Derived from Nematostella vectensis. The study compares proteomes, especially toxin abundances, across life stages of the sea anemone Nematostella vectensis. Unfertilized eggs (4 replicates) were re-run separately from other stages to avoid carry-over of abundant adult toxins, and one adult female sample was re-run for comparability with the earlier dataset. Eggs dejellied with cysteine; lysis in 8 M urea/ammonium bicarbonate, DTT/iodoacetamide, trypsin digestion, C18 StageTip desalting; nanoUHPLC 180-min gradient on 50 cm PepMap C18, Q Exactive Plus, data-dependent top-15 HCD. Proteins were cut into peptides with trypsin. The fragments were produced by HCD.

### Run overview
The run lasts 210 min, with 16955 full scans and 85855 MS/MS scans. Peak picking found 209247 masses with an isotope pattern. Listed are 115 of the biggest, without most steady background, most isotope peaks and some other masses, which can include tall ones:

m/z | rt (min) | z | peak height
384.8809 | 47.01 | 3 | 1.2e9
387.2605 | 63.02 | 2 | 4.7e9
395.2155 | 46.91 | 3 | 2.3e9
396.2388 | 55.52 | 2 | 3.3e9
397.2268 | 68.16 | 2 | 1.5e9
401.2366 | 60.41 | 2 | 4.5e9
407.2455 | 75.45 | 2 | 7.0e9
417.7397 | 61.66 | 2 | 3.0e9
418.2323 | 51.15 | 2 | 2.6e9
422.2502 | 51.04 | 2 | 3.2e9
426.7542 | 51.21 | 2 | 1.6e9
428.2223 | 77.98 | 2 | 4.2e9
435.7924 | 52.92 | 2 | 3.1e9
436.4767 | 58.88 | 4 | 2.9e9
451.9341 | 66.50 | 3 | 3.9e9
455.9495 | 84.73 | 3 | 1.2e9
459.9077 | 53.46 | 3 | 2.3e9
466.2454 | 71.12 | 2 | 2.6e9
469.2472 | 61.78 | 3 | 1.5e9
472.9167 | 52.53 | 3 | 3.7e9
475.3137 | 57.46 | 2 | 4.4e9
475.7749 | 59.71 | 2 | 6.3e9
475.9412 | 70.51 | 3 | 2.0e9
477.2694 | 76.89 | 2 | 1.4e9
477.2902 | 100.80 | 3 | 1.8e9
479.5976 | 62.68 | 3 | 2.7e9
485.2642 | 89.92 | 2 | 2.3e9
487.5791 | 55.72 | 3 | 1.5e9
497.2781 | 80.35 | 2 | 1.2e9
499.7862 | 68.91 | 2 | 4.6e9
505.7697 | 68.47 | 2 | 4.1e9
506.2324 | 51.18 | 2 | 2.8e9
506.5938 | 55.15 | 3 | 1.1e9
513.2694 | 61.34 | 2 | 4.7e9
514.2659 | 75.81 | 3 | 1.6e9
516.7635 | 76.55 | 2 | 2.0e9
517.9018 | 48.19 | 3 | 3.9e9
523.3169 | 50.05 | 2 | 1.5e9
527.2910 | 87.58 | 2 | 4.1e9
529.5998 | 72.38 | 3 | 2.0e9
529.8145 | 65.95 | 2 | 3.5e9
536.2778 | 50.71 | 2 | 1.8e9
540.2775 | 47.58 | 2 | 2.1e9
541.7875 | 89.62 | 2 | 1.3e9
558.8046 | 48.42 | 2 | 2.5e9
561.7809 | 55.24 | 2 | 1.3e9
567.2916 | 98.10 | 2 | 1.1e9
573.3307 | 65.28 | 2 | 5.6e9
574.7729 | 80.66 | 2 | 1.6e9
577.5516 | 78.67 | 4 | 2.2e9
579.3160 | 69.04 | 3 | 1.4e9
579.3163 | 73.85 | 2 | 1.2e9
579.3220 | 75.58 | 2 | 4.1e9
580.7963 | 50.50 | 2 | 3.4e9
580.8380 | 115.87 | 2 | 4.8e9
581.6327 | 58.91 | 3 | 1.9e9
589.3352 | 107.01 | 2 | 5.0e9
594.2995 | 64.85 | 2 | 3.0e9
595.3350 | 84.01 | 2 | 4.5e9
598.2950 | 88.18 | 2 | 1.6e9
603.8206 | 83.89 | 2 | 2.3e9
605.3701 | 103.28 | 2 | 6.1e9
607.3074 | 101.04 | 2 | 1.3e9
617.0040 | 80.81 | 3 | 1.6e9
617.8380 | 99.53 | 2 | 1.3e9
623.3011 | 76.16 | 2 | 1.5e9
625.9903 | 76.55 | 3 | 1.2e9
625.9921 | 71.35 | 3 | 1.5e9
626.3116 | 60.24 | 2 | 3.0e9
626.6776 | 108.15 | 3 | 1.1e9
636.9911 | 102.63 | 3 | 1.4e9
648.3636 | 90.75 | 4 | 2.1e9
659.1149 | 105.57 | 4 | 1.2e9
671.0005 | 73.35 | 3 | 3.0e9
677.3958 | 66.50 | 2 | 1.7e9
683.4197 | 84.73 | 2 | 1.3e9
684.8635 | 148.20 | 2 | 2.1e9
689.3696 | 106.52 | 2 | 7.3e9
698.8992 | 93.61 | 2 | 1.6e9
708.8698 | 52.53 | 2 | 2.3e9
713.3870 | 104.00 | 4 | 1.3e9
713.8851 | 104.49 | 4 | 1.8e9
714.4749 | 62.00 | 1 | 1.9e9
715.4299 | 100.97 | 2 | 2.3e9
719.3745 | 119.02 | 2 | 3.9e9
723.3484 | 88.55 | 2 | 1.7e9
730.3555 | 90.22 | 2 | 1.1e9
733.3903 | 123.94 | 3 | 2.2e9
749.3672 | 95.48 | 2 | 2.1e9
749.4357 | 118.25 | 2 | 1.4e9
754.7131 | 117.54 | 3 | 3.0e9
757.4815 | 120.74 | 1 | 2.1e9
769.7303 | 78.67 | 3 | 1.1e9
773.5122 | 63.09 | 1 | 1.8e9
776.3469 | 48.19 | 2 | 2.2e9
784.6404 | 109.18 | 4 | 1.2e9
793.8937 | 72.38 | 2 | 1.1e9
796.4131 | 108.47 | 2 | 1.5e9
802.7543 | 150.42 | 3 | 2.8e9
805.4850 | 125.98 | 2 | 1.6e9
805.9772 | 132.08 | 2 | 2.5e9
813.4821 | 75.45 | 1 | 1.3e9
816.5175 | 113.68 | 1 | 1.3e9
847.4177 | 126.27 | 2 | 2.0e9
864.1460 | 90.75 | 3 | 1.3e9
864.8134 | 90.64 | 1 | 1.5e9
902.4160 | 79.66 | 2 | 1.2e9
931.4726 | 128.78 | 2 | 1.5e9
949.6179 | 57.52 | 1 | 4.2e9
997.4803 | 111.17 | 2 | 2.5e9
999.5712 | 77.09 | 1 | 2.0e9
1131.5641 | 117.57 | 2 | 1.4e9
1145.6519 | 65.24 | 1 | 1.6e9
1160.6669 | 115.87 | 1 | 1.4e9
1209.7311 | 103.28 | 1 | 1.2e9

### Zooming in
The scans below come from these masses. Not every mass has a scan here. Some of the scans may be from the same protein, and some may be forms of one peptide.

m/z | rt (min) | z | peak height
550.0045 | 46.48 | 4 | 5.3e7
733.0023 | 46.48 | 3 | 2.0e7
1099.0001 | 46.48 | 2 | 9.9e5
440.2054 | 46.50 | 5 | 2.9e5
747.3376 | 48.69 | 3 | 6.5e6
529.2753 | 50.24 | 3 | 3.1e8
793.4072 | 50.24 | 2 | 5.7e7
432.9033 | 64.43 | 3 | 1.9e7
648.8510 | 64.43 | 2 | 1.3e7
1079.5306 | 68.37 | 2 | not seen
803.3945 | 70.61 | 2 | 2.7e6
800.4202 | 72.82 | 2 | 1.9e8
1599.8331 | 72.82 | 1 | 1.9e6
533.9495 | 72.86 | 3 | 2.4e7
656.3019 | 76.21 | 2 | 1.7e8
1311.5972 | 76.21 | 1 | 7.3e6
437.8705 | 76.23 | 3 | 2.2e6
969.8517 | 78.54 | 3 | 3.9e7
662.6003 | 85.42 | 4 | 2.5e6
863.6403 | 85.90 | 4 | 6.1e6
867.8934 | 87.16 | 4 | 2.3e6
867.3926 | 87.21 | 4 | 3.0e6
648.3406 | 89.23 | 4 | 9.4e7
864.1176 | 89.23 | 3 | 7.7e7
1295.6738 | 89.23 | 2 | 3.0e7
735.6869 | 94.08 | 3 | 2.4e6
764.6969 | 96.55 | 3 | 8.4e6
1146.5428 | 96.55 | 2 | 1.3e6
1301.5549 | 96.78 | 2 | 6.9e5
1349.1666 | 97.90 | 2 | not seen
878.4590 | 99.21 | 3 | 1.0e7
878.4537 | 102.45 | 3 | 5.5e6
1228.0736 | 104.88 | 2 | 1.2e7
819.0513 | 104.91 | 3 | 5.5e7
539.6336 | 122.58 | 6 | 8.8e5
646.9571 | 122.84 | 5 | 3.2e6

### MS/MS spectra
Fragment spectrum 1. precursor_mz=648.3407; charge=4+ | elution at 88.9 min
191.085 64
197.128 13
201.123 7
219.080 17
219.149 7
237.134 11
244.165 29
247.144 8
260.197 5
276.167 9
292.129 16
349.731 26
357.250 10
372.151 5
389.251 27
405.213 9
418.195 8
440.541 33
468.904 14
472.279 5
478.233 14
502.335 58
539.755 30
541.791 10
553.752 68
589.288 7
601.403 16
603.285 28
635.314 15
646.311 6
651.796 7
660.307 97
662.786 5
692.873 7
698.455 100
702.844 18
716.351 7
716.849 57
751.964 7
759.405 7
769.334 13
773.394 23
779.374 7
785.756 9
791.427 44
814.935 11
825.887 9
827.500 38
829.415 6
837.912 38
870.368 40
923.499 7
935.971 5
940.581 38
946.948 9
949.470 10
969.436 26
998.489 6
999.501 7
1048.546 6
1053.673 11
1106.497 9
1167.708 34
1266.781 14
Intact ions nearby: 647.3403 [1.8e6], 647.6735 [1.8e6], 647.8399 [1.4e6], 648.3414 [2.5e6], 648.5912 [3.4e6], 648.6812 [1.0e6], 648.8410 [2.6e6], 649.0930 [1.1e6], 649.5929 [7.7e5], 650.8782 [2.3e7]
Putative peptide: SMPGNTNRDDVHVNILEPVIITR - confident, 99%
Annotation: y(2) (276.167); y(3) (389.251); y(4) (502.335); y(5) (601.403); y(6) (698.455); y(6) 2+ (349.731); y(7) (827.500); y(8) (940.581); y(9) (1053.673); y(10) (1167.708); y(11) (1266.781); y(21) 3+ (791.427); b(2) (219.080); b(12) 2+ (662.786); b(15) 2+ (825.887); b(17) 2+ (946.948); a(2) (191.085); int. PV (197.128); int. VH (237.134)

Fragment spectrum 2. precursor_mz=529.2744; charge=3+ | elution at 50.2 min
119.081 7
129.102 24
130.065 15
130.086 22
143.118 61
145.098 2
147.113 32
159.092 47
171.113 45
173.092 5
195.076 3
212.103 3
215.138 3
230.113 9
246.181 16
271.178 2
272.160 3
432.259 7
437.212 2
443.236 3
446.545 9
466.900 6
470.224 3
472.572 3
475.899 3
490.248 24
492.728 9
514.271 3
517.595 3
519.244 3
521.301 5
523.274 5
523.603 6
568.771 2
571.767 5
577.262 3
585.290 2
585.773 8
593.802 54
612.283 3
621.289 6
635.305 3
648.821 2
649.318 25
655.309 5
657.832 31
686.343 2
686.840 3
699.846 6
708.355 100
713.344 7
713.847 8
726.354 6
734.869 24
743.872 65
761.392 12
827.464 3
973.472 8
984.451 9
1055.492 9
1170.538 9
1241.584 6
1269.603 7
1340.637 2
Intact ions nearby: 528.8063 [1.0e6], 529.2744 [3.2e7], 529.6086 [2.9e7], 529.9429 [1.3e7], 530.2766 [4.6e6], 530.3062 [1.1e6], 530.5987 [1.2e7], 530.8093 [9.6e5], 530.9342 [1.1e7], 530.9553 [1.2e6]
Putative peptide: VATQGRPDSNQWVK - confident, 99%
Annotation: y(1) (147.113); y(2) (246.181); y(3) (432.259); y(6) (761.392); y(8) (973.472); y(10) 2+ (593.802); y(11) 2+ (657.832); y(12) 2+ (708.355); y(12) 3+ (472.572); y(13) 2+ (743.872); b(2) (171.113); b(3) (272.160); b(12) (1340.637); y(1)-H2O (129.102); y(1)-NH3 (130.086); y(10)-NH3 2+ (585.290); y(11)-H2O 2+ (648.821); y(11)-NH3 2+ (649.318); y(12)-NH3 2+ (699.846); y(13)-H2O 2+ (734.869); b(11)-H2O 2+ (568.771); a(2) (143.118); p-H2O 3+ (523.274); p-NH3 3+ (523.603); int. AT-CO (145.098); int. AT (173.092); int. TQ-H2O (212.103); int. TQ (230.113); int. TQGR (443.236); W immonium (159.092)

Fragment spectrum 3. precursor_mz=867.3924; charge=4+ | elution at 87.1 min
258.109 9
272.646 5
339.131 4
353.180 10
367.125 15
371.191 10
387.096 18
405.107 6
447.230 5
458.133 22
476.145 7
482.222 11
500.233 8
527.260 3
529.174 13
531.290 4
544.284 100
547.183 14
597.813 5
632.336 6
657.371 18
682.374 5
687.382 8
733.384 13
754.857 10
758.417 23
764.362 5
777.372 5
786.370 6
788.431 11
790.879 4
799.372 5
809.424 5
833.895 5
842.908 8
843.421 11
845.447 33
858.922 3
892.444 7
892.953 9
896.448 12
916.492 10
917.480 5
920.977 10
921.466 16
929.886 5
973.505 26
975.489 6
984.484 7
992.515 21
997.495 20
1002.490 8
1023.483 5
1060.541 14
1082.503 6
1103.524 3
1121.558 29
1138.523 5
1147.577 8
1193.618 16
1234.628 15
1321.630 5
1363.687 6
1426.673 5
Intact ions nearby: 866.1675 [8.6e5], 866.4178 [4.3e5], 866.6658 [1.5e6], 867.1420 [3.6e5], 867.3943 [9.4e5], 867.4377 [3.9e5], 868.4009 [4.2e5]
Putative peptide: EDC(+57.02)AAPLGM(+15.99)TDHSIADSSITASSSSGGSTLPSQGR - possible, 60%
Annotation: y(4) (447.230); y(5) (544.284); y(5) 2+ (272.646); y(6) (657.371); y(7) (758.417); y(8) (845.447); b(3) (405.107); b(4) (476.145); b(5) (547.183); y(5)-NH3 (527.260); b(3)-H2O (387.096); b(4)-H2O (458.133); b(5)-H2O (529.174)

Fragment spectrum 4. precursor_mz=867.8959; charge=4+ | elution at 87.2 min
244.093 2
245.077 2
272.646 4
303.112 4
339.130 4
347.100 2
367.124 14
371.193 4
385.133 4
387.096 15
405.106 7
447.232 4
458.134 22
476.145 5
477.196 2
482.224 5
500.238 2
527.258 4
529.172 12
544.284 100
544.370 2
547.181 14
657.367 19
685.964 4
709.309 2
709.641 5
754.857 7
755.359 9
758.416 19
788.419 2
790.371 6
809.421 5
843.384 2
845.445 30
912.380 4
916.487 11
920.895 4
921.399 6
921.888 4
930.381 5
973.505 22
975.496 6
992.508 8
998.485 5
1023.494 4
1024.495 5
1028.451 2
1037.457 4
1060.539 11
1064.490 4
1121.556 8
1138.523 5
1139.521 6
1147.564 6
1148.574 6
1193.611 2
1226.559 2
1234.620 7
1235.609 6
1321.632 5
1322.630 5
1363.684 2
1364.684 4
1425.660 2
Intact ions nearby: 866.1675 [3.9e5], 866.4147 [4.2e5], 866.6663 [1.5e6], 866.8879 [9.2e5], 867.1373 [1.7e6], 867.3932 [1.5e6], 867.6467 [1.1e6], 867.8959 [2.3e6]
Putative peptide: EDC(+57.02)AAPLGM(+15.99)TDHSIADSSITASSSSGGSTLPSQGR selected as M+2 - probable, 90%
Annotation: y(4) (447.232); y(5) (544.284); y(5) 2+ (272.646); y(6) (657.367); y(7) (758.416); y(8) (845.445); b(2) (245.077); b(3) (405.106); b(4) (476.145); b(5) (547.181); y(5)-NH3 (527.258); y(22)-H2O 2+ (1024.495); b(3)-H2O (387.096); b(4)-H2O (458.134); b(5)-H2O (529.172); int. C(+57.02)AA (303.112); int. DC(+57.02)A (347.100)

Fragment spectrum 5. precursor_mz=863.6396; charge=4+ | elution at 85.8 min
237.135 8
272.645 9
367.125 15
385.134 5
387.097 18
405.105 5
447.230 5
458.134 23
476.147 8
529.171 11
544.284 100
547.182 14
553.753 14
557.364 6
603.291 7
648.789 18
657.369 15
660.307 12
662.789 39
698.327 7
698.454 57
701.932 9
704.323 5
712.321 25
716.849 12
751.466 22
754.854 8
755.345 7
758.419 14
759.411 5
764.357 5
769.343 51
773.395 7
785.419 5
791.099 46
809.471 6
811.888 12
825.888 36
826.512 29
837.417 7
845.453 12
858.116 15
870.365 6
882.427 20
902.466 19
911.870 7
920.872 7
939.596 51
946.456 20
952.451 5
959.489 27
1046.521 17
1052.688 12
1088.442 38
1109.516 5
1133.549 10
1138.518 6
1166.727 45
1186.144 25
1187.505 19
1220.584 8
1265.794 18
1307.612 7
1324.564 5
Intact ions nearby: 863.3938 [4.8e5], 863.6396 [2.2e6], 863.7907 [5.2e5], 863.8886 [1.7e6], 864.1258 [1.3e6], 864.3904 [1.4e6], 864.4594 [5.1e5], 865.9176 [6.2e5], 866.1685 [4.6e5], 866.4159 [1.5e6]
Putative peptide: EDC(+57.02)AAPLGMTDHSIADSSITASSSSGGSTLPSQGR selected as M+1 - probable, 90%
Annotation: y(4) (447.230); y(5) (544.284); y(5) 2+ (272.645); y(6) (657.369); y(7) (758.419); y(8) (845.453); y(9) (902.466); y(10) (959.489); y(11) (1046.521); y(12) (1133.549); y(13) (1220.584); y(14) (1307.612); b(3) (405.105); b(4) (476.147); b(5) (547.182); b(3)-H2O (387.097); b(4)-H2O (458.134); b(5)-H2O (529.171); b(18)-H2O 2+ (920.872)

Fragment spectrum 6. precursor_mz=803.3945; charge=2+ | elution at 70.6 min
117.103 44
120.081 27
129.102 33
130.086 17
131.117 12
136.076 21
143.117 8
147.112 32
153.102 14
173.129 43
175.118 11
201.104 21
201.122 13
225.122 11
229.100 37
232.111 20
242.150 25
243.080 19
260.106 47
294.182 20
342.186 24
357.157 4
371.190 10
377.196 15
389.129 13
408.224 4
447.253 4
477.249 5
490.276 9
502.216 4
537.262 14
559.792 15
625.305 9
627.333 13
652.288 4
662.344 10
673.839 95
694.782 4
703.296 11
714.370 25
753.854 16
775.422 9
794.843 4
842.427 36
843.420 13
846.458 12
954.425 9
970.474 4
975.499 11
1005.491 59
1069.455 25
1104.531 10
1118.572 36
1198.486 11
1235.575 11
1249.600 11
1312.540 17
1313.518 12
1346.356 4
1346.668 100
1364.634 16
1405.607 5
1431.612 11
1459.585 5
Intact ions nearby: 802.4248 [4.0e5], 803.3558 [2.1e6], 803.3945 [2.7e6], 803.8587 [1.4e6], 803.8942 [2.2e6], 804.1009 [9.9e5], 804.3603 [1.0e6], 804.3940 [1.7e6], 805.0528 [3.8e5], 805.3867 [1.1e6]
Putative peptide: VC(+57.02)PMLYQSHIAMR - probable, 90%
Annotation: y(1) (175.118); y(3) (377.196); y(4) (490.276); y(5) (627.333); y(6) (714.370); y(7) (842.427); y(8) (1005.491); y(9) (1118.572); y(9) 2+ (559.792); y(10) 2+ (625.305); y(11) (1346.668); y(11) 2+ (673.839); y(12) 2+ (753.854); b(2) (260.106); b(3) (357.157); a(2) (232.111); int. PM-CO (201.104); int. PM (229.100); int. PML (342.186); int. C(+57.02)PM (389.129); int. C(+57.02)PML (502.216); Y immonium (136.076)
Another precursor seems to contribute: SIYGDRFDDENFK [z=2] - y(1) (147.112); b(2) (201.122); y(2) (294.182); y(3) (408.224); y(4) (537.262); y(5) (652.288); b(8) (954.425); b(9) (1069.455); b(11) (1312.540)

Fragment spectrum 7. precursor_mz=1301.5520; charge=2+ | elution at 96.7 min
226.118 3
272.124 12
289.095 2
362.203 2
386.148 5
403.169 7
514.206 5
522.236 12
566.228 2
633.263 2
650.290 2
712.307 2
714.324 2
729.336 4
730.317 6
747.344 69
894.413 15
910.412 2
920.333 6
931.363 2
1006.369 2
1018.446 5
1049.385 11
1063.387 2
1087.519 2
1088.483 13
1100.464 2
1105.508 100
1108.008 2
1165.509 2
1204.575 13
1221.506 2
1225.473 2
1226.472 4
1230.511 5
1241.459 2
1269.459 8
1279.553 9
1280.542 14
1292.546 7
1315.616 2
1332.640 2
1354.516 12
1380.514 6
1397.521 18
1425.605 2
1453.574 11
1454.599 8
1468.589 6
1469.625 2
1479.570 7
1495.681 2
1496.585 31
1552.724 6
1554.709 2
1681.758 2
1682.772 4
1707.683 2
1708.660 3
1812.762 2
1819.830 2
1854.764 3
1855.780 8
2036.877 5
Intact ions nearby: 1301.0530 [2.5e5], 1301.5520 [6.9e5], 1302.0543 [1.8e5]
Putative peptide: (+43.01)-VEMYGC(+57.02)HEGYQVPDFPQC(+57.02)QSK - probable, 85%
Annotation: y(3) (362.203); y(4) (522.236); y(5) (650.290); y(6) (747.344); y(7) (894.413); y(14) (1682.772); y(15) (1819.830); y(15) 2+ (910.412); y(17) (2036.877); y(18) 2+ (1100.464); y(20) 2+ (1230.511); b(2) (272.124); b(3) (403.169); b(4) (566.228); b(7) (920.333); b(8) (1049.385); b(10) (1269.459); b(11) (1397.521); b(12) (1496.585); b(14) (1708.660); y(5)-NH3 (633.263); y(6)-H2O (729.336); y(6)-NH3 (730.317); y(9)-H2O (1088.483); y(11)-H2O (1315.616); y(20)-H2O 2+ (1221.506); b(11)-NH3 (1380.514); b(12)-NH3 (1479.570); a(12) (1468.589); p-H2O 2+ (1292.546); int. PQ (226.118); int. QC(+57.02) (289.095); int. PQC(+57.02) (386.148); int. PQC(+57.02)Q (514.206)

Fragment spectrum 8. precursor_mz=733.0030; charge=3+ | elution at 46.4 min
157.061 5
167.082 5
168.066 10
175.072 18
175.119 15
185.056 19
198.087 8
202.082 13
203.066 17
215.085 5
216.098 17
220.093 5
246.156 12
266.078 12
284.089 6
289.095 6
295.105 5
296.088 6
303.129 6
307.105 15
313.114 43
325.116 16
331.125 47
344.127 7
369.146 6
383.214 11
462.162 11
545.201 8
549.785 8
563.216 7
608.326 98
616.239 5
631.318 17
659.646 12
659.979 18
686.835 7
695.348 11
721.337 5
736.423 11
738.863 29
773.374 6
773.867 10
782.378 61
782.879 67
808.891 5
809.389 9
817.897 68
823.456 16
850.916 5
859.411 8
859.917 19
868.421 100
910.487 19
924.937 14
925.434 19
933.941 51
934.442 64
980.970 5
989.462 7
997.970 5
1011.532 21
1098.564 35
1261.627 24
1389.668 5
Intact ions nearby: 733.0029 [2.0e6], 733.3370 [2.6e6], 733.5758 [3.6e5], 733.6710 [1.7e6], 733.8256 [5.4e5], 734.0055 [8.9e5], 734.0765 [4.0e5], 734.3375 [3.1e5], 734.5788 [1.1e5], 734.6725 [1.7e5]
Putative peptide: DSQMTASSQYSTSSKPQHAR - confident, 99%
Annotation: y(1) (175.119); y(2) (246.156); y(3) (383.214); y(5) (608.326); y(6) (736.423); y(7) (823.456); y(8) (910.487); y(9) (1011.532); y(10) (1098.564); y(10) 2+ (549.785); y(11) (1261.627); y(11) 2+ (631.318); y(12) 2+ (695.348); y(13) 2+ (738.863); y(14) 2+ (782.378); y(15) 2+ (817.897); y(16) 2+ (868.421); y(17) 2+ (933.941); y(18) 2+ (997.970); b(2) (203.066); b(3) (331.125); b(4) (462.162); b(5) (563.216); y(12)-NH3 2+ (686.835); y(14)-H2O 2+ (773.374); y(14)-NH3 2+ (773.867); y(15)-H2O 2+ (808.891); y(15)-NH3 2+ (809.389); y(16)-H2O 2+ (859.411); y(17)-H2O 2+ (924.937); y(17)-NH3 2+ (925.434); y(18)-NH3 2+ (989.462); b(2)-H2O (185.056); b(3)-H2O (313.114); b(5)-H2O (545.201); b(6)-H2O (616.239); a(2) (175.072); a(3) (303.129); int. SQ-H2O (198.087); int. SQ (216.098); y(14) 2+ iso1 (782.879); y(17) 2+ iso1 (934.442)

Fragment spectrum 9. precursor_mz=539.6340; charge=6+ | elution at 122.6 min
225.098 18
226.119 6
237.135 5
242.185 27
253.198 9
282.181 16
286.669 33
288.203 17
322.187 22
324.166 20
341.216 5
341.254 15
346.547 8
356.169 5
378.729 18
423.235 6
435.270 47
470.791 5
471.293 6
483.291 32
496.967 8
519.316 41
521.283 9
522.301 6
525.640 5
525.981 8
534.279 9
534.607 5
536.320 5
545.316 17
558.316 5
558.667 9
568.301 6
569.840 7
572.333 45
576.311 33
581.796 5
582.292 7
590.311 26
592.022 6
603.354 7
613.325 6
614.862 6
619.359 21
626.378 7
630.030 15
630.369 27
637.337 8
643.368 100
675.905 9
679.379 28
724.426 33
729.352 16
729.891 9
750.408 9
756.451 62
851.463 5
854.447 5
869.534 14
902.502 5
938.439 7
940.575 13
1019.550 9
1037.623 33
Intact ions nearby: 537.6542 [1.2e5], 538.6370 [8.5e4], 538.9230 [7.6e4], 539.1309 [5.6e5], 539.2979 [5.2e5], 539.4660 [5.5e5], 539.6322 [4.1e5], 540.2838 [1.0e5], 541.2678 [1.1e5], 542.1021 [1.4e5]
Putative peptide: LKVFDGNKNYYDVVSHVITPAIIAHFIR selected as M+3 - confident, 99%
Annotation: y(2) (288.203); y(3) (435.270); y(4) (572.333); y(4) 2+ (286.669); y(5) (643.368); y(5) 2+ (322.187); y(6) (756.451); y(6) 2+ (378.729); y(7) (869.534); y(8) (940.575); y(8) 2+ (470.791); y(9) (1037.623); y(9) 2+ (519.316); y(9) 3+ (346.547); y(10) 2+ (569.840); y(11) 2+ (626.378); y(14) 3+ (525.640); y(15) 3+ (558.667); y(17) 3+ (630.030); b(2) (242.185); b(3) (341.254); b(5) (603.354); b(8) (902.502); b(10) 2+ (590.311); b(12) 2+ (729.352); b(4)-NH3 (471.293); b(10)-NH3 2+ (581.796); int. SH (225.098); int. HV (237.135); int. PAI (282.181); int. VSH (324.166); int. AHF (356.169); int. VVSH (423.235); y(17) 3+ iso1 (630.369)

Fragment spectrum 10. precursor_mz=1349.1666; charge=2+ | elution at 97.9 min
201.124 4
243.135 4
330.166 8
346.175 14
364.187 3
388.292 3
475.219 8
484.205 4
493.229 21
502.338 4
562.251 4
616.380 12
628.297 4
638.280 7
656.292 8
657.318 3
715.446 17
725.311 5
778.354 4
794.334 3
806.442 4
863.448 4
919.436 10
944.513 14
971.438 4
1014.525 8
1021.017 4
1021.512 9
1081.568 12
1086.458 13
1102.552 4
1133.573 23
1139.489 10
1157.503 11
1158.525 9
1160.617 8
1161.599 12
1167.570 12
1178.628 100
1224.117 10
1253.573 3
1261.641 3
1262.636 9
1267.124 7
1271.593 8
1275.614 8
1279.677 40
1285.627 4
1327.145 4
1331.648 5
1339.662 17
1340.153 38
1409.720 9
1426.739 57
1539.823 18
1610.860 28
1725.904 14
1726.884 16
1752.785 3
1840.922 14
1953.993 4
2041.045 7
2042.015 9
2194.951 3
Putative peptide: YSLEYSLDDAIFTPHNDVNNKLK selected as M+1 - confident, 99%
Annotation: y(3) (388.292); y(4) (502.338); y(5) (616.380); y(6) (715.446); y(8) (944.513); y(9) (1081.568); y(10) (1178.628); y(11) (1279.677); y(12) (1426.739); y(13) (1539.823); y(14) (1610.860); y(15) (1725.904); y(15) 2+ (863.448); y(16) (1840.922); y(17) (1953.993); y(18) (2041.045); y(18) 2+ (1021.017); y(19) 2+ (1102.552); y(22) 2+ (1267.124); b(3) (364.187); b(4) (493.229); b(5) (656.292); b(8) (971.438); b(9) (1086.458); b(10) (1157.503); b(15) (1752.785); b(22) 2+ (1275.614); y(10)-H2O (1160.617); y(10)-NH3 (1161.599); y(11)-NH3 (1262.636); y(12)-NH3 (1409.720); b(3)-H2O (346.175); b(4)-H2O (475.219); b(5)-H2O (638.280); b(6)-H2O (725.311); b(10)-H2O (1139.489); a(5) (628.297); p-H2O 2+ (1339.662); p-NH3 2+ (1340.153); int. SL (201.124); int. LE (243.135); int. SLE (330.166); y(18) 2+ iso1 (1021.512)

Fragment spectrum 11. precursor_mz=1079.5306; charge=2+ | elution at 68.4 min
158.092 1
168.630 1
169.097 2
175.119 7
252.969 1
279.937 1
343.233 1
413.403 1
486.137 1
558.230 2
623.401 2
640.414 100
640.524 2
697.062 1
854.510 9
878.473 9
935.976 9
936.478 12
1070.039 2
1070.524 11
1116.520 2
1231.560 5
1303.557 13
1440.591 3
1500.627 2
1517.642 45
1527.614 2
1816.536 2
Putative peptide: GNDDRSTVQTNDVDPAIIAR selected as M+1 - probable, 90%
Annotation: y(1) (175.119); y(6) (640.414); y(8) (854.510); y(16) 2+ (878.473); y(17) 2+ (935.976); b(5) (558.230); b(12) (1303.557); b(14) (1517.642); y(1)-NH3 (158.092); b(14)-NH3 (1500.627); p-H2O 2+ (1070.039); p-NH3 2+ (1070.524); int. PA (169.097); y(17) 2+ iso1 (936.478)

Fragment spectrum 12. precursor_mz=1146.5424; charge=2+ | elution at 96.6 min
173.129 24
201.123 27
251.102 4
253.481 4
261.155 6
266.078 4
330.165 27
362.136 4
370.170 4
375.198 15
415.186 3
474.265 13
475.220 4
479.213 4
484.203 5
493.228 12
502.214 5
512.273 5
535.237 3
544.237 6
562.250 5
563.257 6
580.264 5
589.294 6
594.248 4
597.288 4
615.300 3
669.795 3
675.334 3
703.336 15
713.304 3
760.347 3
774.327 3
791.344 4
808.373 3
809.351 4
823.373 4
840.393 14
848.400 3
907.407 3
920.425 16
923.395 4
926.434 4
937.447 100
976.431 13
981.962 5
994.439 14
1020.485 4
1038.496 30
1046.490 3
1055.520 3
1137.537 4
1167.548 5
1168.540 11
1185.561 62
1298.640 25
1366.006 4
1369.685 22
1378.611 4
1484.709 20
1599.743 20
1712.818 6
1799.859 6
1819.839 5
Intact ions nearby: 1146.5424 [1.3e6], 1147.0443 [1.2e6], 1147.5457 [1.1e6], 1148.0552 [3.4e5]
Putative peptide: SLEYSLDDAIFTPHNDVNNK - confident, 99%
Annotation: y(2) (261.155); y(3) (375.198); y(4) (474.265); y(5) (589.294); y(6) (703.336); y(7) (840.393); y(8) (937.447); y(9) (1038.496); y(10) (1185.561); y(11) (1298.640); y(12) (1369.685); y(13) (1484.709); y(14) (1599.743); y(15) (1712.818); y(16) (1799.859); y(17) 2+ (981.962); y(18) 2+ (1046.490); b(2) (201.123); b(3) (330.165); b(4) (493.228); b(5) (580.264); b(7) (808.373); b(8) (923.395); b(9) (994.439); y(7)-NH3 (823.373); y(8)-NH3 (920.425); y(9)-H2O (1020.485); y(10)-H2O (1167.548); y(10)-NH3 (1168.540); y(15)-NH3 2+ (848.400); b(4)-H2O (475.220); b(5)-H2O (562.250); b(6)-H2O (675.334); b(9)-H2O (976.431); a(2) (173.129); p-H2O 2+ (1137.537); int. YS (251.102); int. YSLD (479.213); int. PHNDV (563.257)

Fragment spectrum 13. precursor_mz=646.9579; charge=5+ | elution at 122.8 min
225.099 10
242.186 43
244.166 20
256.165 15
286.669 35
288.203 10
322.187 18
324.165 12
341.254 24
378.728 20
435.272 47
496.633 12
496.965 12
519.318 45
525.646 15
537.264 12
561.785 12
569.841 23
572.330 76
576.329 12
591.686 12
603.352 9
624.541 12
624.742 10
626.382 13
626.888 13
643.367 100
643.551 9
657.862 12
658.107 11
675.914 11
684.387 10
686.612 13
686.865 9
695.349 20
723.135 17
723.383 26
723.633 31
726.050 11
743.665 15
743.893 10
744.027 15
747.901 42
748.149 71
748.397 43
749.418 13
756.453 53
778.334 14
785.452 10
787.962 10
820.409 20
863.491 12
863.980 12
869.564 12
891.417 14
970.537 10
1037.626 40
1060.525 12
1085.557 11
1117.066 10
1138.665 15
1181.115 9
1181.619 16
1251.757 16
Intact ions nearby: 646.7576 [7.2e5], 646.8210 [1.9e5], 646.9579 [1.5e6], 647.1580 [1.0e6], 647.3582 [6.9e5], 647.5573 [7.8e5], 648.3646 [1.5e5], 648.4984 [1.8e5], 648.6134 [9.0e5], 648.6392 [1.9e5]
Putative peptide: LKVFDGNKNYYDVVSHVITPAIIAHFIR selected as M+1 - probable, 95%
Annotation: y(2) (288.203); y(3) (435.272); y(4) (572.330); y(4) 2+ (286.669); y(5) (643.367); y(5) 2+ (322.187); y(6) (756.453); y(6) 2+ (378.728); y(9) (1037.626); y(9) 2+ (519.318); y(10) (1138.665); y(10) 2+ (569.841); y(11) (1251.757); y(11) 2+ (626.382); y(12) 2+ (675.914); y(13) 3+ (496.633); y(14) 2+ (787.962); y(14) 3+ (525.646); y(16) 3+ (591.686); y(18) 3+ (684.387); b(2) (242.186); b(3) (341.254); b(5) (603.352); b(21) 2+ (1181.115); int. SH (225.099); int. VSH (324.165); y(13) 3+ iso1 (496.965); y(11) 2+ iso1 (626.888); b(21) 2+ iso1 (1181.619)

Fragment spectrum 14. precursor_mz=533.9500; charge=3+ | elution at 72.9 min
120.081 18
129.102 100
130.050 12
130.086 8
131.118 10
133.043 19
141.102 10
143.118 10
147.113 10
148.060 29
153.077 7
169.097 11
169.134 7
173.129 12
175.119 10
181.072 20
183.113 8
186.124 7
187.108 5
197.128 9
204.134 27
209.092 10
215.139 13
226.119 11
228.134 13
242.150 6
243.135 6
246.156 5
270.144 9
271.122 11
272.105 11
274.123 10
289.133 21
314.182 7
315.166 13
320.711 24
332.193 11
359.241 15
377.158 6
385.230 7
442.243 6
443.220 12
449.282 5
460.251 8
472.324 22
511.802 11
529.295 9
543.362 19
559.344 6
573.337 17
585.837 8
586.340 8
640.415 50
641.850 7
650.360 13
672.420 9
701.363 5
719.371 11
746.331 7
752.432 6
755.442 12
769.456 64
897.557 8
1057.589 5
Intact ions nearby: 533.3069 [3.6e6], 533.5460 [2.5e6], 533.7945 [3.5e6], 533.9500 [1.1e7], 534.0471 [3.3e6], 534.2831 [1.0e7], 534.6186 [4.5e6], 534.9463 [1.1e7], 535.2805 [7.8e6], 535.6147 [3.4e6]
Putative peptide: STVQTNDVDPAIIAR - confident, 98%
Annotation: y(1) (175.119); y(2) (246.156); y(3) (359.241); y(4) (472.324); y(5) (543.362); y(6) (640.415); y(6) 2+ (320.711); y(7) (755.442); b(7) (746.331); b(3)-H2O (270.144)
Another precursor seems to contribute: LNKFESLELC(+57.02)KPVLQQGK [z=4] - y(1) (147.113); y(2) (204.134); b(2) (228.134); y(3) (332.193); y(4) (460.251); y(5) (573.337); b(6) (719.371); y(7) (769.456); y(8) (897.557); y(9) (1057.589)

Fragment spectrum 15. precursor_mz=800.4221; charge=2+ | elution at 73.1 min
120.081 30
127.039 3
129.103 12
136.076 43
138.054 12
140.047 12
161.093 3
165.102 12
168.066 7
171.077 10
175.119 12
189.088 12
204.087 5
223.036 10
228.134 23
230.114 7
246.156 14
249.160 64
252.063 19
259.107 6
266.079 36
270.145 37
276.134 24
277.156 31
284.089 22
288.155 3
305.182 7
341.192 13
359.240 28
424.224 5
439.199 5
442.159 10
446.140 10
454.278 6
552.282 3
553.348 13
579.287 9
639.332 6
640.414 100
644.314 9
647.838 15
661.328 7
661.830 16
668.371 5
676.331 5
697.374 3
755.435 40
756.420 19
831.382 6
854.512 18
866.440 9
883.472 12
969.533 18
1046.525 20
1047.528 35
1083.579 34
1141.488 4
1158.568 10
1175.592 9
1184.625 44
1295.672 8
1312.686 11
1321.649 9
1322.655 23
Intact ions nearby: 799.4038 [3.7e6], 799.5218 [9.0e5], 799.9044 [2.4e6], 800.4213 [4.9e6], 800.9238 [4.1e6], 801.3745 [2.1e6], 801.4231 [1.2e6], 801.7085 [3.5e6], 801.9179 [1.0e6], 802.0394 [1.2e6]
The same neutral mass as scan 14, at another charge and at about the same time. Recurring here: scan 14's y(1), y(2), y(3), y(6) and y(7).
Putative peptide: STVQTNDVDPAIIAR - confident, 99%
Annotation: y(1) (175.119); y(2) (246.156); y(3) (359.240); y(6) (640.414); y(7) (755.435); y(8) (854.512); y(9) (969.533); y(10) (1083.579); y(11) (1184.625); y(12) (1312.686); b(2) (189.088); b(3) (288.155); y(12)-H2O 2+ (647.838); y(13)-H2O 2+ (697.374); b(2)-H2O (171.077); b(3)-H2O (270.145); a(2) (161.093)

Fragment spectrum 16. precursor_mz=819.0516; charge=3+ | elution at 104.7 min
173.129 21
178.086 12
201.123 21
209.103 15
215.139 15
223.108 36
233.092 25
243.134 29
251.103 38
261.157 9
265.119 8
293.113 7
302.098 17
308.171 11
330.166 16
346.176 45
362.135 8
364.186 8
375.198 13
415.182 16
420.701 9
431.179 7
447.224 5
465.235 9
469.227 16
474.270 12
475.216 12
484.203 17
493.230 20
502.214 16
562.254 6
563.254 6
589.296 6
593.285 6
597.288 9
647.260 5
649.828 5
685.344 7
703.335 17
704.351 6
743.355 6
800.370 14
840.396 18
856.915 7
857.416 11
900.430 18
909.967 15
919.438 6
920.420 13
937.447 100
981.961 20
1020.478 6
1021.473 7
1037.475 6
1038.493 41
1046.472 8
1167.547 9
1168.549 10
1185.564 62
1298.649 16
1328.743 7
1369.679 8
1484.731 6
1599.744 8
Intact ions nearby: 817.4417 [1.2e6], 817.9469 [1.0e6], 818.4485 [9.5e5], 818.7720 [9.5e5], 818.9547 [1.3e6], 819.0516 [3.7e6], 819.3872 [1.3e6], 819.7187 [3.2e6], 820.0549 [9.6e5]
Compared with scan 12, the neutral mass is about 163.06 Da heavier. Shared peaks include that scan's y(7), y(8), y(9), y(10), y(11), y(12), y(14) and y(17) 2+. Shifted by that mass: that scan's b(2) to 364.186 (b(3) here), b(3) to 493.230 (b(4) here).
Putative peptide: YSLEYSLDDAIFTPHNDVNNK - confident, 99%
Annotation: y(2) (261.157); y(3) (375.198); y(4) (474.270); y(5) (589.296); y(6) (703.335); y(7) (840.396); y(7) 2+ (420.701); y(8) (937.447); y(8) 2+ (469.227); y(9) (1038.493); y(10) (1185.564); y(10) 2+ (593.285); y(11) (1298.649); y(11) 2+ (649.828); y(12) (1369.679); y(12) 2+ (685.344); y(14) (1599.744); y(14) 2+ (800.370); y(15) 2+ (856.915); y(16) 2+ (900.430); y(17) 2+ (981.961); b(2) (251.103); b(3) (364.186); b(4) (493.230); y(8)-H2O (919.438); y(8)-NH3 (920.420); y(9)-H2O (1020.478); y(9)-NH3 (1021.473); y(10)-H2O (1167.547); y(18)-H2O 2+ (1037.475); b(2)-H2O (233.092); b(3)-H2O (346.176); b(4)-H2O (475.216); a(2) (223.108); a(4) (465.235); int. SL-CO (173.129); int. SL (201.123); int. LE-CO (215.139); int. LE (243.134); int. EY-CO (265.119); int. EY (293.113); int. DDA (302.098); int. SLE (330.166); int. LDDA (415.182); int. SLDD (431.179); int. DAIF (447.224); int. PHNDV (563.254); y(15) 2+ iso1 (857.416); y(10)-H2O iso1 (1168.549)

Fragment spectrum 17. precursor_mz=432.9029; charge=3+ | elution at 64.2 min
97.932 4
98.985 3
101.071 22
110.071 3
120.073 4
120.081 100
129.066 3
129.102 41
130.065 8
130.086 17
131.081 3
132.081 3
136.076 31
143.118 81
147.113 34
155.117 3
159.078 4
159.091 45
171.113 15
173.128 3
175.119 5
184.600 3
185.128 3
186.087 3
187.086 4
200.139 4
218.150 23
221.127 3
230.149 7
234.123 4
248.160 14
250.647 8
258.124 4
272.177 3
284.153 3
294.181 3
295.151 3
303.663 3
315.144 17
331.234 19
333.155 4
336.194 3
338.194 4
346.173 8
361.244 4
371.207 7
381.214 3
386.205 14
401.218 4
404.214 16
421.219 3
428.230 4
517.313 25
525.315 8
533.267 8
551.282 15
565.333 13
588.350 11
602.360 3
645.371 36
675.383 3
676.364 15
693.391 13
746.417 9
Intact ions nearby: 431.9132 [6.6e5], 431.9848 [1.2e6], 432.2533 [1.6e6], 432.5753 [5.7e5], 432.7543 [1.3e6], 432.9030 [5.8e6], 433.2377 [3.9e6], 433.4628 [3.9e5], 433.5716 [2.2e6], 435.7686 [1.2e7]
Putative peptide: KTSSFTGAWLAK - confident, 99%
Annotation: y(1) (147.113); y(2) (218.150); y(3) (331.234); y(4) (517.313); y(5) (588.350); y(6) (645.371); y(7) (746.417); b(2) (230.149); b(4) (404.214); b(5) (551.282); y(1)-H2O (129.102); y(1)-NH3 (130.086); y(2)-H2O (200.139); y(4)-NH3 2+ (250.647); b(4)-H2O (386.205); b(5)-H2O (533.267); b(7)-H2O 2+ (346.173); int. GA-CO (101.071); int. GA (129.066); int. TG-CO (131.081); int. TG (159.078); int. LA (185.128); int. AW (258.124); int. GAW (315.144); int. AWL (371.207); int. GAWL (428.230); F immonium (120.081)

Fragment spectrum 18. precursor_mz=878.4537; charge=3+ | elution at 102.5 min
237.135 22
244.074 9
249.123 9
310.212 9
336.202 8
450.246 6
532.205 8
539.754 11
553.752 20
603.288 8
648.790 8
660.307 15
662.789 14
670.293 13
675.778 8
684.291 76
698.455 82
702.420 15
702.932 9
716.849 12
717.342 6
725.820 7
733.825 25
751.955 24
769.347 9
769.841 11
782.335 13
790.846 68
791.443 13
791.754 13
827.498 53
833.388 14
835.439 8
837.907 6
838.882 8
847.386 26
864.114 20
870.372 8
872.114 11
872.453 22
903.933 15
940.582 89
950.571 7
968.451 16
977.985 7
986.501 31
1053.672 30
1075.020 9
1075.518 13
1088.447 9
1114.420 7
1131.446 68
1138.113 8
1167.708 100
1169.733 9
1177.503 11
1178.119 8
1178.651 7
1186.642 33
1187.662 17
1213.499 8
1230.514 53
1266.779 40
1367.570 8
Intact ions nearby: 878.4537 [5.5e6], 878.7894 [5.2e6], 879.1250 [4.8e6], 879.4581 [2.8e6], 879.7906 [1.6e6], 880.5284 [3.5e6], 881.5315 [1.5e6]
Putative peptide: (+43.01)-SMPGNTNRDDVHVNILEPVIITR - unlikely, 35%
Annotation: y(6) (698.455); y(7) (827.498); y(8) (940.582); y(9) (1053.672); y(10) (1167.708); y(11) (1266.779); y(12) 2+ (702.420); y(13) 2+ (751.955); y(20) 2+ (1138.113); y(21) 2+ (1186.642); b(10) (1131.446); b(11) (1230.514); b(12) (1367.570); b(12) 2+ (684.291); b(13) 2+ (733.825); b(14) 2+ (790.846); b(15) 2+ (847.386); b(16) 2+ (903.933); b(17) 2+ (968.451); y(21)-NH3 2+ (1178.119); b(2)-H2O (244.074); b(10)-NH3 (1114.420); b(11)-NH3 (1213.499); b(12)-NH3 2+ (675.778); b(14)-NH3 2+ (782.335); b(15)-NH3 2+ (838.882); p-H2O 3+ (872.453); int. VH (237.135); int. PVI (310.212); int. VHV (336.202); int. VHVN (450.246)

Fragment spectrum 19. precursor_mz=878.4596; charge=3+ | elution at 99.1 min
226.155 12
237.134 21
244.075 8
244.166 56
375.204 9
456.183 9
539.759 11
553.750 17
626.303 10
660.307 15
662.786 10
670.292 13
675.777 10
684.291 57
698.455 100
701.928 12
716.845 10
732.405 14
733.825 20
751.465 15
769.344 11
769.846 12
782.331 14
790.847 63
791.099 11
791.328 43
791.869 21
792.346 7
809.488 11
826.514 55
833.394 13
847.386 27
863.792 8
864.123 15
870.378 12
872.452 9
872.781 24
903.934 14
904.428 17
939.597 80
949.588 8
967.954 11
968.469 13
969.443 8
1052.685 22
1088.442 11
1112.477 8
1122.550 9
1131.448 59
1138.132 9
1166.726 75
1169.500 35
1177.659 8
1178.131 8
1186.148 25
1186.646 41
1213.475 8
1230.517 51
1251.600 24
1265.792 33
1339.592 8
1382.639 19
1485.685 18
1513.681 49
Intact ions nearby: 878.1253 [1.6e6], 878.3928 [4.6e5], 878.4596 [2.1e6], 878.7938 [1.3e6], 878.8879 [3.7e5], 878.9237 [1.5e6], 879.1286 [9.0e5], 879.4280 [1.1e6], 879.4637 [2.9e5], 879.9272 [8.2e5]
Putative peptide: (+43.01)-SMPGNTNRDDVHVNILEPVIITR - unlikely, 35%
Annotation: y(6) (698.455); y(21) 2+ (1186.646); b(10) (1131.448); b(11) (1230.517); b(12) 2+ (684.291); b(13) 2+ (733.825); b(14) 2+ (790.847); b(15) 2+ (847.386); b(16) 2+ (903.934); y(7)-H2O (809.488); y(21)-NH3 2+ (1178.131); b(2)-H2O (244.075); b(12)-NH3 2+ (675.777); b(14)-NH3 2+ (782.331); p-H2O 3+ (872.452); p-NH3 3+ (872.781); b(16) 2+ iso1 (904.428)

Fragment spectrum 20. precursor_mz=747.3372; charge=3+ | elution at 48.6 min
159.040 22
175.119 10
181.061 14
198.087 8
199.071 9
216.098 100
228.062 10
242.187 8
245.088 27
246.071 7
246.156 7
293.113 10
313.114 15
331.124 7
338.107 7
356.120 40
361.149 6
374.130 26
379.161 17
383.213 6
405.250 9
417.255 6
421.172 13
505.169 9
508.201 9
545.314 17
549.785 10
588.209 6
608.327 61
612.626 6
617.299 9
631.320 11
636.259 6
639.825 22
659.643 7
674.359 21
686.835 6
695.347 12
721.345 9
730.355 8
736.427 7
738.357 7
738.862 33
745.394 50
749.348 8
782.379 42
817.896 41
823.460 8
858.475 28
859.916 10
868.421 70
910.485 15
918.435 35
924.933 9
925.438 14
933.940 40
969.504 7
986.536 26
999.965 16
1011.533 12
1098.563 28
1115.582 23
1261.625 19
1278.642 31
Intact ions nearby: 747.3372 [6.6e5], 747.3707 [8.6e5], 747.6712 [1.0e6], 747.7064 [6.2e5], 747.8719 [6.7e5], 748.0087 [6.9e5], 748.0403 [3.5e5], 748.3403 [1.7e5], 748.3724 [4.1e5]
Compared with scan 8, this peptide measures about 43.00 Da heavier. Shared peaks include that scan's y(11), y(11) 2+, y(12) 2+, y(13) 2+, y(14) 2+, y(15) 2+, y(16) 2+ and y(17) 2+. Shifted by that mass: that scan's b(2) to 246.071, b(3) to 374.130, b(4) to 505.169.
Putative peptide: (+43.01)-DSQMTASSQYSTSSKPQHAR - probable, 90%
Annotation: y(1) (175.119); y(2) (246.156); y(3) (383.213); y(5) (608.327); y(6) (736.427); y(7) (823.460); y(8) (910.485); y(9) (1011.533); y(10) (1098.563); y(10) 2+ (549.785); y(11) (1261.625); y(11) 2+ (631.320); y(12) 2+ (695.347); y(13) 2+ (738.862); y(14) 2+ (782.379); y(15) 2+ (817.896); y(16) 2+ (868.421); y(17) 2+ (933.940); b(1) (159.040); b(2) (246.071); b(3) (374.130); b(4) (505.169); y(12)-NH3 2+ (686.835); y(13)-NH3 2+ (730.355); y(17)-H2O 2+ (924.933); b(2)-H2O (228.062); b(3)-H2O (356.120); b(5)-H2O (588.209); int. SQ-H2O (198.087); int. SQ (216.098); int. SQY-H2O (361.149); int. SQY (379.161); y(17)-H2O 2+ iso1 (925.438)

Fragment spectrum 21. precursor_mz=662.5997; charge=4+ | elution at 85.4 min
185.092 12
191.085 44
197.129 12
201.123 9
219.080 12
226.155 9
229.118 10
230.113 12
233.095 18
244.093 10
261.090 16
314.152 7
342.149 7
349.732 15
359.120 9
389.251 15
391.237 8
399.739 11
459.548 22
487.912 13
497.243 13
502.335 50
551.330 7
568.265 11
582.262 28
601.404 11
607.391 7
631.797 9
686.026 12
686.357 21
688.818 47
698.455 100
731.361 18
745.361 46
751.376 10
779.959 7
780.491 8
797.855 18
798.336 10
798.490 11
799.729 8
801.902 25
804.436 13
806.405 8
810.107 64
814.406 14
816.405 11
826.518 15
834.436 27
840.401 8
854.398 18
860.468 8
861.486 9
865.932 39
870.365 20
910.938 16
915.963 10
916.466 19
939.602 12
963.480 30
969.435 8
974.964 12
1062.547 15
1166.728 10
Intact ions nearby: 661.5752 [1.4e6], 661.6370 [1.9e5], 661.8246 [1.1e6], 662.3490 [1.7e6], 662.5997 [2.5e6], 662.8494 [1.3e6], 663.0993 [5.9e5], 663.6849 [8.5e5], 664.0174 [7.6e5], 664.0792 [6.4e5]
Putative peptide: SMPGNTNRDDVH(+57.02)VNILEPVIITR - unlikely, 25%; (+57.02)-SMPGNTNRDDVHVNILEPVIITR - unlikely, 5%
The site of the modification is ambiguous.
Annotation (first sequence): y(3) (389.251); y(4) (502.335); y(5) (601.404); y(6) (698.455); y(6) 2+ (349.732); b(2) (219.080); b(14) 2+ (797.855); b(15) 2+ (854.398); b(16) 2+ (910.938); a(2) (191.085)

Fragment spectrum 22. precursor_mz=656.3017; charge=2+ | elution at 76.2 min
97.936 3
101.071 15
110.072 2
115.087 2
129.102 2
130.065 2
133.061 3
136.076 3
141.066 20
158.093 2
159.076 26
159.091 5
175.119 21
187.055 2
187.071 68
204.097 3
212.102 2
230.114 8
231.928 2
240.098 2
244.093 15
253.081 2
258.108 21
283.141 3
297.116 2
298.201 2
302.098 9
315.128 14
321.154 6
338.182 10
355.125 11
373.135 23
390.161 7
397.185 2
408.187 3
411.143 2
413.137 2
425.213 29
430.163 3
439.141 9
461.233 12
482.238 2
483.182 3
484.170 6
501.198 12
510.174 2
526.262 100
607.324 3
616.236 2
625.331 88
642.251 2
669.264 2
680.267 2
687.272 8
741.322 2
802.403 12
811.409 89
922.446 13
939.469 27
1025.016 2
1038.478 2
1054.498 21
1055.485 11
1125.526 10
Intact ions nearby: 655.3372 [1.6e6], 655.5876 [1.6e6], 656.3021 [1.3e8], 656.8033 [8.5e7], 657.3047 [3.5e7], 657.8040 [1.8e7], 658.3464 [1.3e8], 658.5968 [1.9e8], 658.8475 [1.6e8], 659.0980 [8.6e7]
Putative peptide: ADADQWVTSYR - confident, 99%
Annotation: y(1) (175.119); y(2) (338.182); y(3) (425.213); y(4) (526.262); y(5) (625.331); y(6) (811.409); y(7) (939.469); y(8) (1054.498); y(9) (1125.526); b(2) (187.071); b(3) (258.108); b(4) (373.135); b(5) (501.198); b(6) (687.272); y(1)-NH3 (158.093); y(2)-NH3 (321.154); y(3)-NH3 (408.187); y(5)-H2O (607.324); y(7)-NH3 (922.446); y(7)-H2O 2+ (461.233); b(3)-H2O (240.098); b(4)-H2O (355.125); b(5)-H2O (483.182); b(5)-NH3 (484.170); b(6)-H2O (669.264); a(2) (159.076); a(3) (230.114); int. DQ (244.093); int. DAD (302.098); int. ADQ (315.128); Q immonium (101.071); Y immonium (136.076); W immonium (159.091)

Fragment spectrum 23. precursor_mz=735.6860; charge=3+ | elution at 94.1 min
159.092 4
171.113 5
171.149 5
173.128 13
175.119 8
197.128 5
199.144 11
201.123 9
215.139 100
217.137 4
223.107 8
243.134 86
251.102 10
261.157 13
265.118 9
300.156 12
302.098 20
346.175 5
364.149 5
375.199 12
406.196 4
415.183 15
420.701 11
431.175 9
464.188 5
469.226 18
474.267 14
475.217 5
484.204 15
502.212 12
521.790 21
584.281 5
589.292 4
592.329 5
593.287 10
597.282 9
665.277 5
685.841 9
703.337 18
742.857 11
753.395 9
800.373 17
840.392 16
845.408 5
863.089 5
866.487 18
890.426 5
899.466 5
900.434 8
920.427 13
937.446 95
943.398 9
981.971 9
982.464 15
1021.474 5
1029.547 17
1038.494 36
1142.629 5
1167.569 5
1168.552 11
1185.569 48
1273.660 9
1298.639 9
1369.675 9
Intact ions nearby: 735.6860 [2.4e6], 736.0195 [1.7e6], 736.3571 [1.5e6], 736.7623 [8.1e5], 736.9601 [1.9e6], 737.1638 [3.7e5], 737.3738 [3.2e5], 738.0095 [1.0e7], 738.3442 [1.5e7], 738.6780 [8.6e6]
Relative to scan 12, the neutral mass is about 87.03 Da lighter. Shared peaks include that scan's y(6), y(7), y(8), y(9), y(10), y(11), y(12) and y(17) 2+. Moved by the same mass: that scan's b(3) to 243.134 (b(2) here), b(4) to 406.196 (b(3) here).
Putative peptide: LEYSLDDAIFTPHNDVNNK - confident, 99%
Annotation: y(2) (261.157); y(3) (375.199); y(4) (474.267); y(5) (589.292); y(6) (703.337); y(7) (840.392); y(7) 2+ (420.701); y(8) (937.446); y(8) 2+ (469.226); y(9) (1038.494); y(10) (1185.569); y(10) 2+ (593.287); y(11) (1298.639); y(12) (1369.675); y(13) 2+ (742.857); y(14) 2+ (800.373); y(16) 2+ (900.434); y(17) 2+ (981.971); b(2) (243.134); b(3) (406.196); b(10) (1167.569); y(8)-NH3 (920.427); y(9)-NH3 (1021.474); y(10)-NH3 (1168.552); y(10)-H2O 2+ (584.281); b(4)-H2O (475.217); a(2) (215.139); int. SL-CO (173.128); int. SL (201.123); int. YS-CO (223.107); int. YS (251.102); int. DAI (300.156); int. DDA (302.098); int. FTP (346.175); int. LDDA (415.183); int. SLDD (431.175); int. PHND (464.188)

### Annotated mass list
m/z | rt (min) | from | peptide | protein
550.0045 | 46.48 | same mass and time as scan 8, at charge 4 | DSQMTASSQYSTSSKPQHAR | a variant or close relative of Uncharacterized protein (A7SV43)
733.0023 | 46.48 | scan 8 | DSQMTASSQYSTSSKPQHAR | a variant or close relative of Uncharacterized protein (A7SV43)
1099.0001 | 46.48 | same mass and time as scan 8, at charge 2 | DSQMTASSQYSTSSKPQHAR | a variant or close relative of Uncharacterized protein (A7SV43)
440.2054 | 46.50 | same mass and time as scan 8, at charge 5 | DSQMTASSQYSTSSKPQHAR | a variant or close relative of Uncharacterized protein (A7SV43)
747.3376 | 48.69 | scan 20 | (+43.01)-DSQMTASSQYSTSSKPQHAR | a variant or close relative of Uncharacterized protein (A7SV43)
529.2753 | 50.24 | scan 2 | VATQGRPDSNQWVK | Uncharacterized protein (A7SV43)
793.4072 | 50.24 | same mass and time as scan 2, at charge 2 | VATQGRPDSNQWVK | Uncharacterized protein (A7SV43)
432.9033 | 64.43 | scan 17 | KTSSFTGAWLAK | Uncharacterized protein (A7SV43)
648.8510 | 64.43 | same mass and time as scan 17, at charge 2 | KTSSFTGAWLAK | Uncharacterized protein (A7SV43)
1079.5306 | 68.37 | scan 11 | GNDDRSTVQTNDVDPAIIAR selected as M+1 | Uncharacterized protein (A7SV43)
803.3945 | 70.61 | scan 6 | VC(+57.02)PMLYQSHIAMR | Uncharacterized protein (A7SV43)
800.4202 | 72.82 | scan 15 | STVQTNDVDPAIIAR | Uncharacterized protein (A7SV43)
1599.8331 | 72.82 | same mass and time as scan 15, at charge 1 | STVQTNDVDPAIIAR | Uncharacterized protein (A7SV43)
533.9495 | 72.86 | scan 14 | STVQTNDVDPAIIAR | Uncharacterized protein (A7SV43)
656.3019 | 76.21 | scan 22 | ADADQWVTSYR | Uncharacterized protein (A7SV43)
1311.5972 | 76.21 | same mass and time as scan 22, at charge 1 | ADADQWVTSYR | Uncharacterized protein (A7SV43)
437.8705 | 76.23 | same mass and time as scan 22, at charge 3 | ADADQWVTSYR | Uncharacterized protein (A7SV43)
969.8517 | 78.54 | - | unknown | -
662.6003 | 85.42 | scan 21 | SMPGNTNRDDVH(+57.02)VNILEPVIITR (only a guess) | Uncharacterized protein (A7SV43), if the peptide is right
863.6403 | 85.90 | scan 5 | EDC(+57.02)AAPLGMTDHSIADSSITASSSSGGSTLPSQGR selected as M+1 | Uncharacterized protein (A7SV43)
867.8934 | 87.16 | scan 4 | EDC(+57.02)AAPLGM(+15.99)TDHSIADSSITASSSSGGSTLPSQGR selected as M+2 | Uncharacterized protein (A7SV43)
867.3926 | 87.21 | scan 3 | EDC(+57.02)AAPLGM(+15.99)TDHSIADSSITASSSSGGSTLPSQGR (uncertain) | Uncharacterized protein (A7SV43), if the peptide is right
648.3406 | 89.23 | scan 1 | SMPGNTNRDDVHVNILEPVIITR | Uncharacterized protein (A7SV43)
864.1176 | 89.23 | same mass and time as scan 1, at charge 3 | SMPGNTNRDDVHVNILEPVIITR | Uncharacterized protein (A7SV43)
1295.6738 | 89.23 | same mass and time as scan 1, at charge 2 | SMPGNTNRDDVHVNILEPVIITR | Uncharacterized protein (A7SV43)
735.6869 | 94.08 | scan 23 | LEYSLDDAIFTPHNDVNNK | Uncharacterized protein (A7SV43)
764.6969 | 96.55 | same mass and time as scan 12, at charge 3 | SLEYSLDDAIFTPHNDVNNK | Uncharacterized protein (A7SV43)
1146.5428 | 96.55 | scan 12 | SLEYSLDDAIFTPHNDVNNK | Uncharacterized protein (A7SV43)
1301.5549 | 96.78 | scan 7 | (+43.01)-VEMYGC(+57.02)HEGYQVPDFPQC(+57.02)QSK | Uncharacterized protein (A7SV43)
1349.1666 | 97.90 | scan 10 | YSLEYSLDDAIFTPHNDVNNKLK selected as M+1 | Uncharacterized protein (A7SV43)
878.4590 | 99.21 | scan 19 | (+43.01)-SMPGNTNRDDVHVNILEPVIITR (only a guess) | Uncharacterized protein (A7SV43), if the peptide is right
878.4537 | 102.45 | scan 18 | (+43.01)-SMPGNTNRDDVHVNILEPVIITR (only a guess) | Uncharacterized protein (A7SV43), if the peptide is right
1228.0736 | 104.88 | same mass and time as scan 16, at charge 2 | YSLEYSLDDAIFTPHNDVNNK | Uncharacterized protein (A7SV43)
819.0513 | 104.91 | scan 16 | YSLEYSLDDAIFTPHNDVNNK | Uncharacterized protein (A7SV43)
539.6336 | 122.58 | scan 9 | LKVFDGNKNYYDVVSHVITPAIIAHFIR selected as M+3 | Uncharacterized protein (A7SV43)
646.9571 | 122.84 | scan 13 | LKVFDGNKNYYDVVSHVITPAIIAHFIR selected as M+1 | Uncharacterized protein (A7SV43)

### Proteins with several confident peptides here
- Scans 1, 2, 4, 5, 6, 7, 8, 9, 10, 11, 12, 13, 14, 15, 16, 17, 20, 22 and 23: 15 peptides of Uncharacterized protein (NEMVEDRAFT_v1g247592, A7SV43) or of its close relatives. Scans 3, 18, 19 and 21 may belong here too.